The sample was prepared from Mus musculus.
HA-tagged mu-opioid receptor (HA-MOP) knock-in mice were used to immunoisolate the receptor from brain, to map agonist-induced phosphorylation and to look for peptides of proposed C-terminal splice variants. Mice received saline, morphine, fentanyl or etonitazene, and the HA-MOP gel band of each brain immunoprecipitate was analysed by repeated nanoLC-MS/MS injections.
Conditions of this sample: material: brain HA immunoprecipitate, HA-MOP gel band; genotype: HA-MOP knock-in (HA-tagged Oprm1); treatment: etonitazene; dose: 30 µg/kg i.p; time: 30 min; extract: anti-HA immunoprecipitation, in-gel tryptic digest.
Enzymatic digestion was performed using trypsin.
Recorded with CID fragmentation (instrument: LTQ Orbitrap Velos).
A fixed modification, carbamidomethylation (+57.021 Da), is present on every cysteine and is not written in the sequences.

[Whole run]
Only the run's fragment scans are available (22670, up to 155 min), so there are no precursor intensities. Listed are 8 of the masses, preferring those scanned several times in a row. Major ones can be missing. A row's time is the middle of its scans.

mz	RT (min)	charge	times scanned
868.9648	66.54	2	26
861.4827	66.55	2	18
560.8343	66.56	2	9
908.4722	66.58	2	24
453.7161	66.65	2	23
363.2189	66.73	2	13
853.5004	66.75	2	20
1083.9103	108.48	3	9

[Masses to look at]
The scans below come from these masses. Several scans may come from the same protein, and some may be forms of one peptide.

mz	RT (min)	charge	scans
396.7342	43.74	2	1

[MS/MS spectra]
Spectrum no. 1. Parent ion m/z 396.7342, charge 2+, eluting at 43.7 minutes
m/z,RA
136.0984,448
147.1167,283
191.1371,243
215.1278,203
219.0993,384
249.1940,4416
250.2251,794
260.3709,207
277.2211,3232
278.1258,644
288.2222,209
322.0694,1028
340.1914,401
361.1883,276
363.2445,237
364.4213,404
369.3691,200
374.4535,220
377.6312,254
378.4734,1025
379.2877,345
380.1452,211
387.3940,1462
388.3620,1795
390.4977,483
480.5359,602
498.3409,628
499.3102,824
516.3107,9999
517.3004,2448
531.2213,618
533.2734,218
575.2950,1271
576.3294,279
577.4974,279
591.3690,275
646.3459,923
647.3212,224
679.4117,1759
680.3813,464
Proposed sequence: LYGAQIK - likely, 70%; else something else - long shot, 30%
Source protein: CBY1-interacting BAR domain-containing protein 2 (Cibar2, Q3V2J0), if the peptide is right
Fragment assignments: 147.1167 -> y1, 340.1914 -> y6++, 516.3107 -> y5, 533.2734 -> b5, 646.3459 -> b6

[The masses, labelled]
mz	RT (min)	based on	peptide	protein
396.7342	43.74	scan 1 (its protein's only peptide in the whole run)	LYGAQIK (uncertain)	Cibar2, if the peptide is right (rests on one peptide)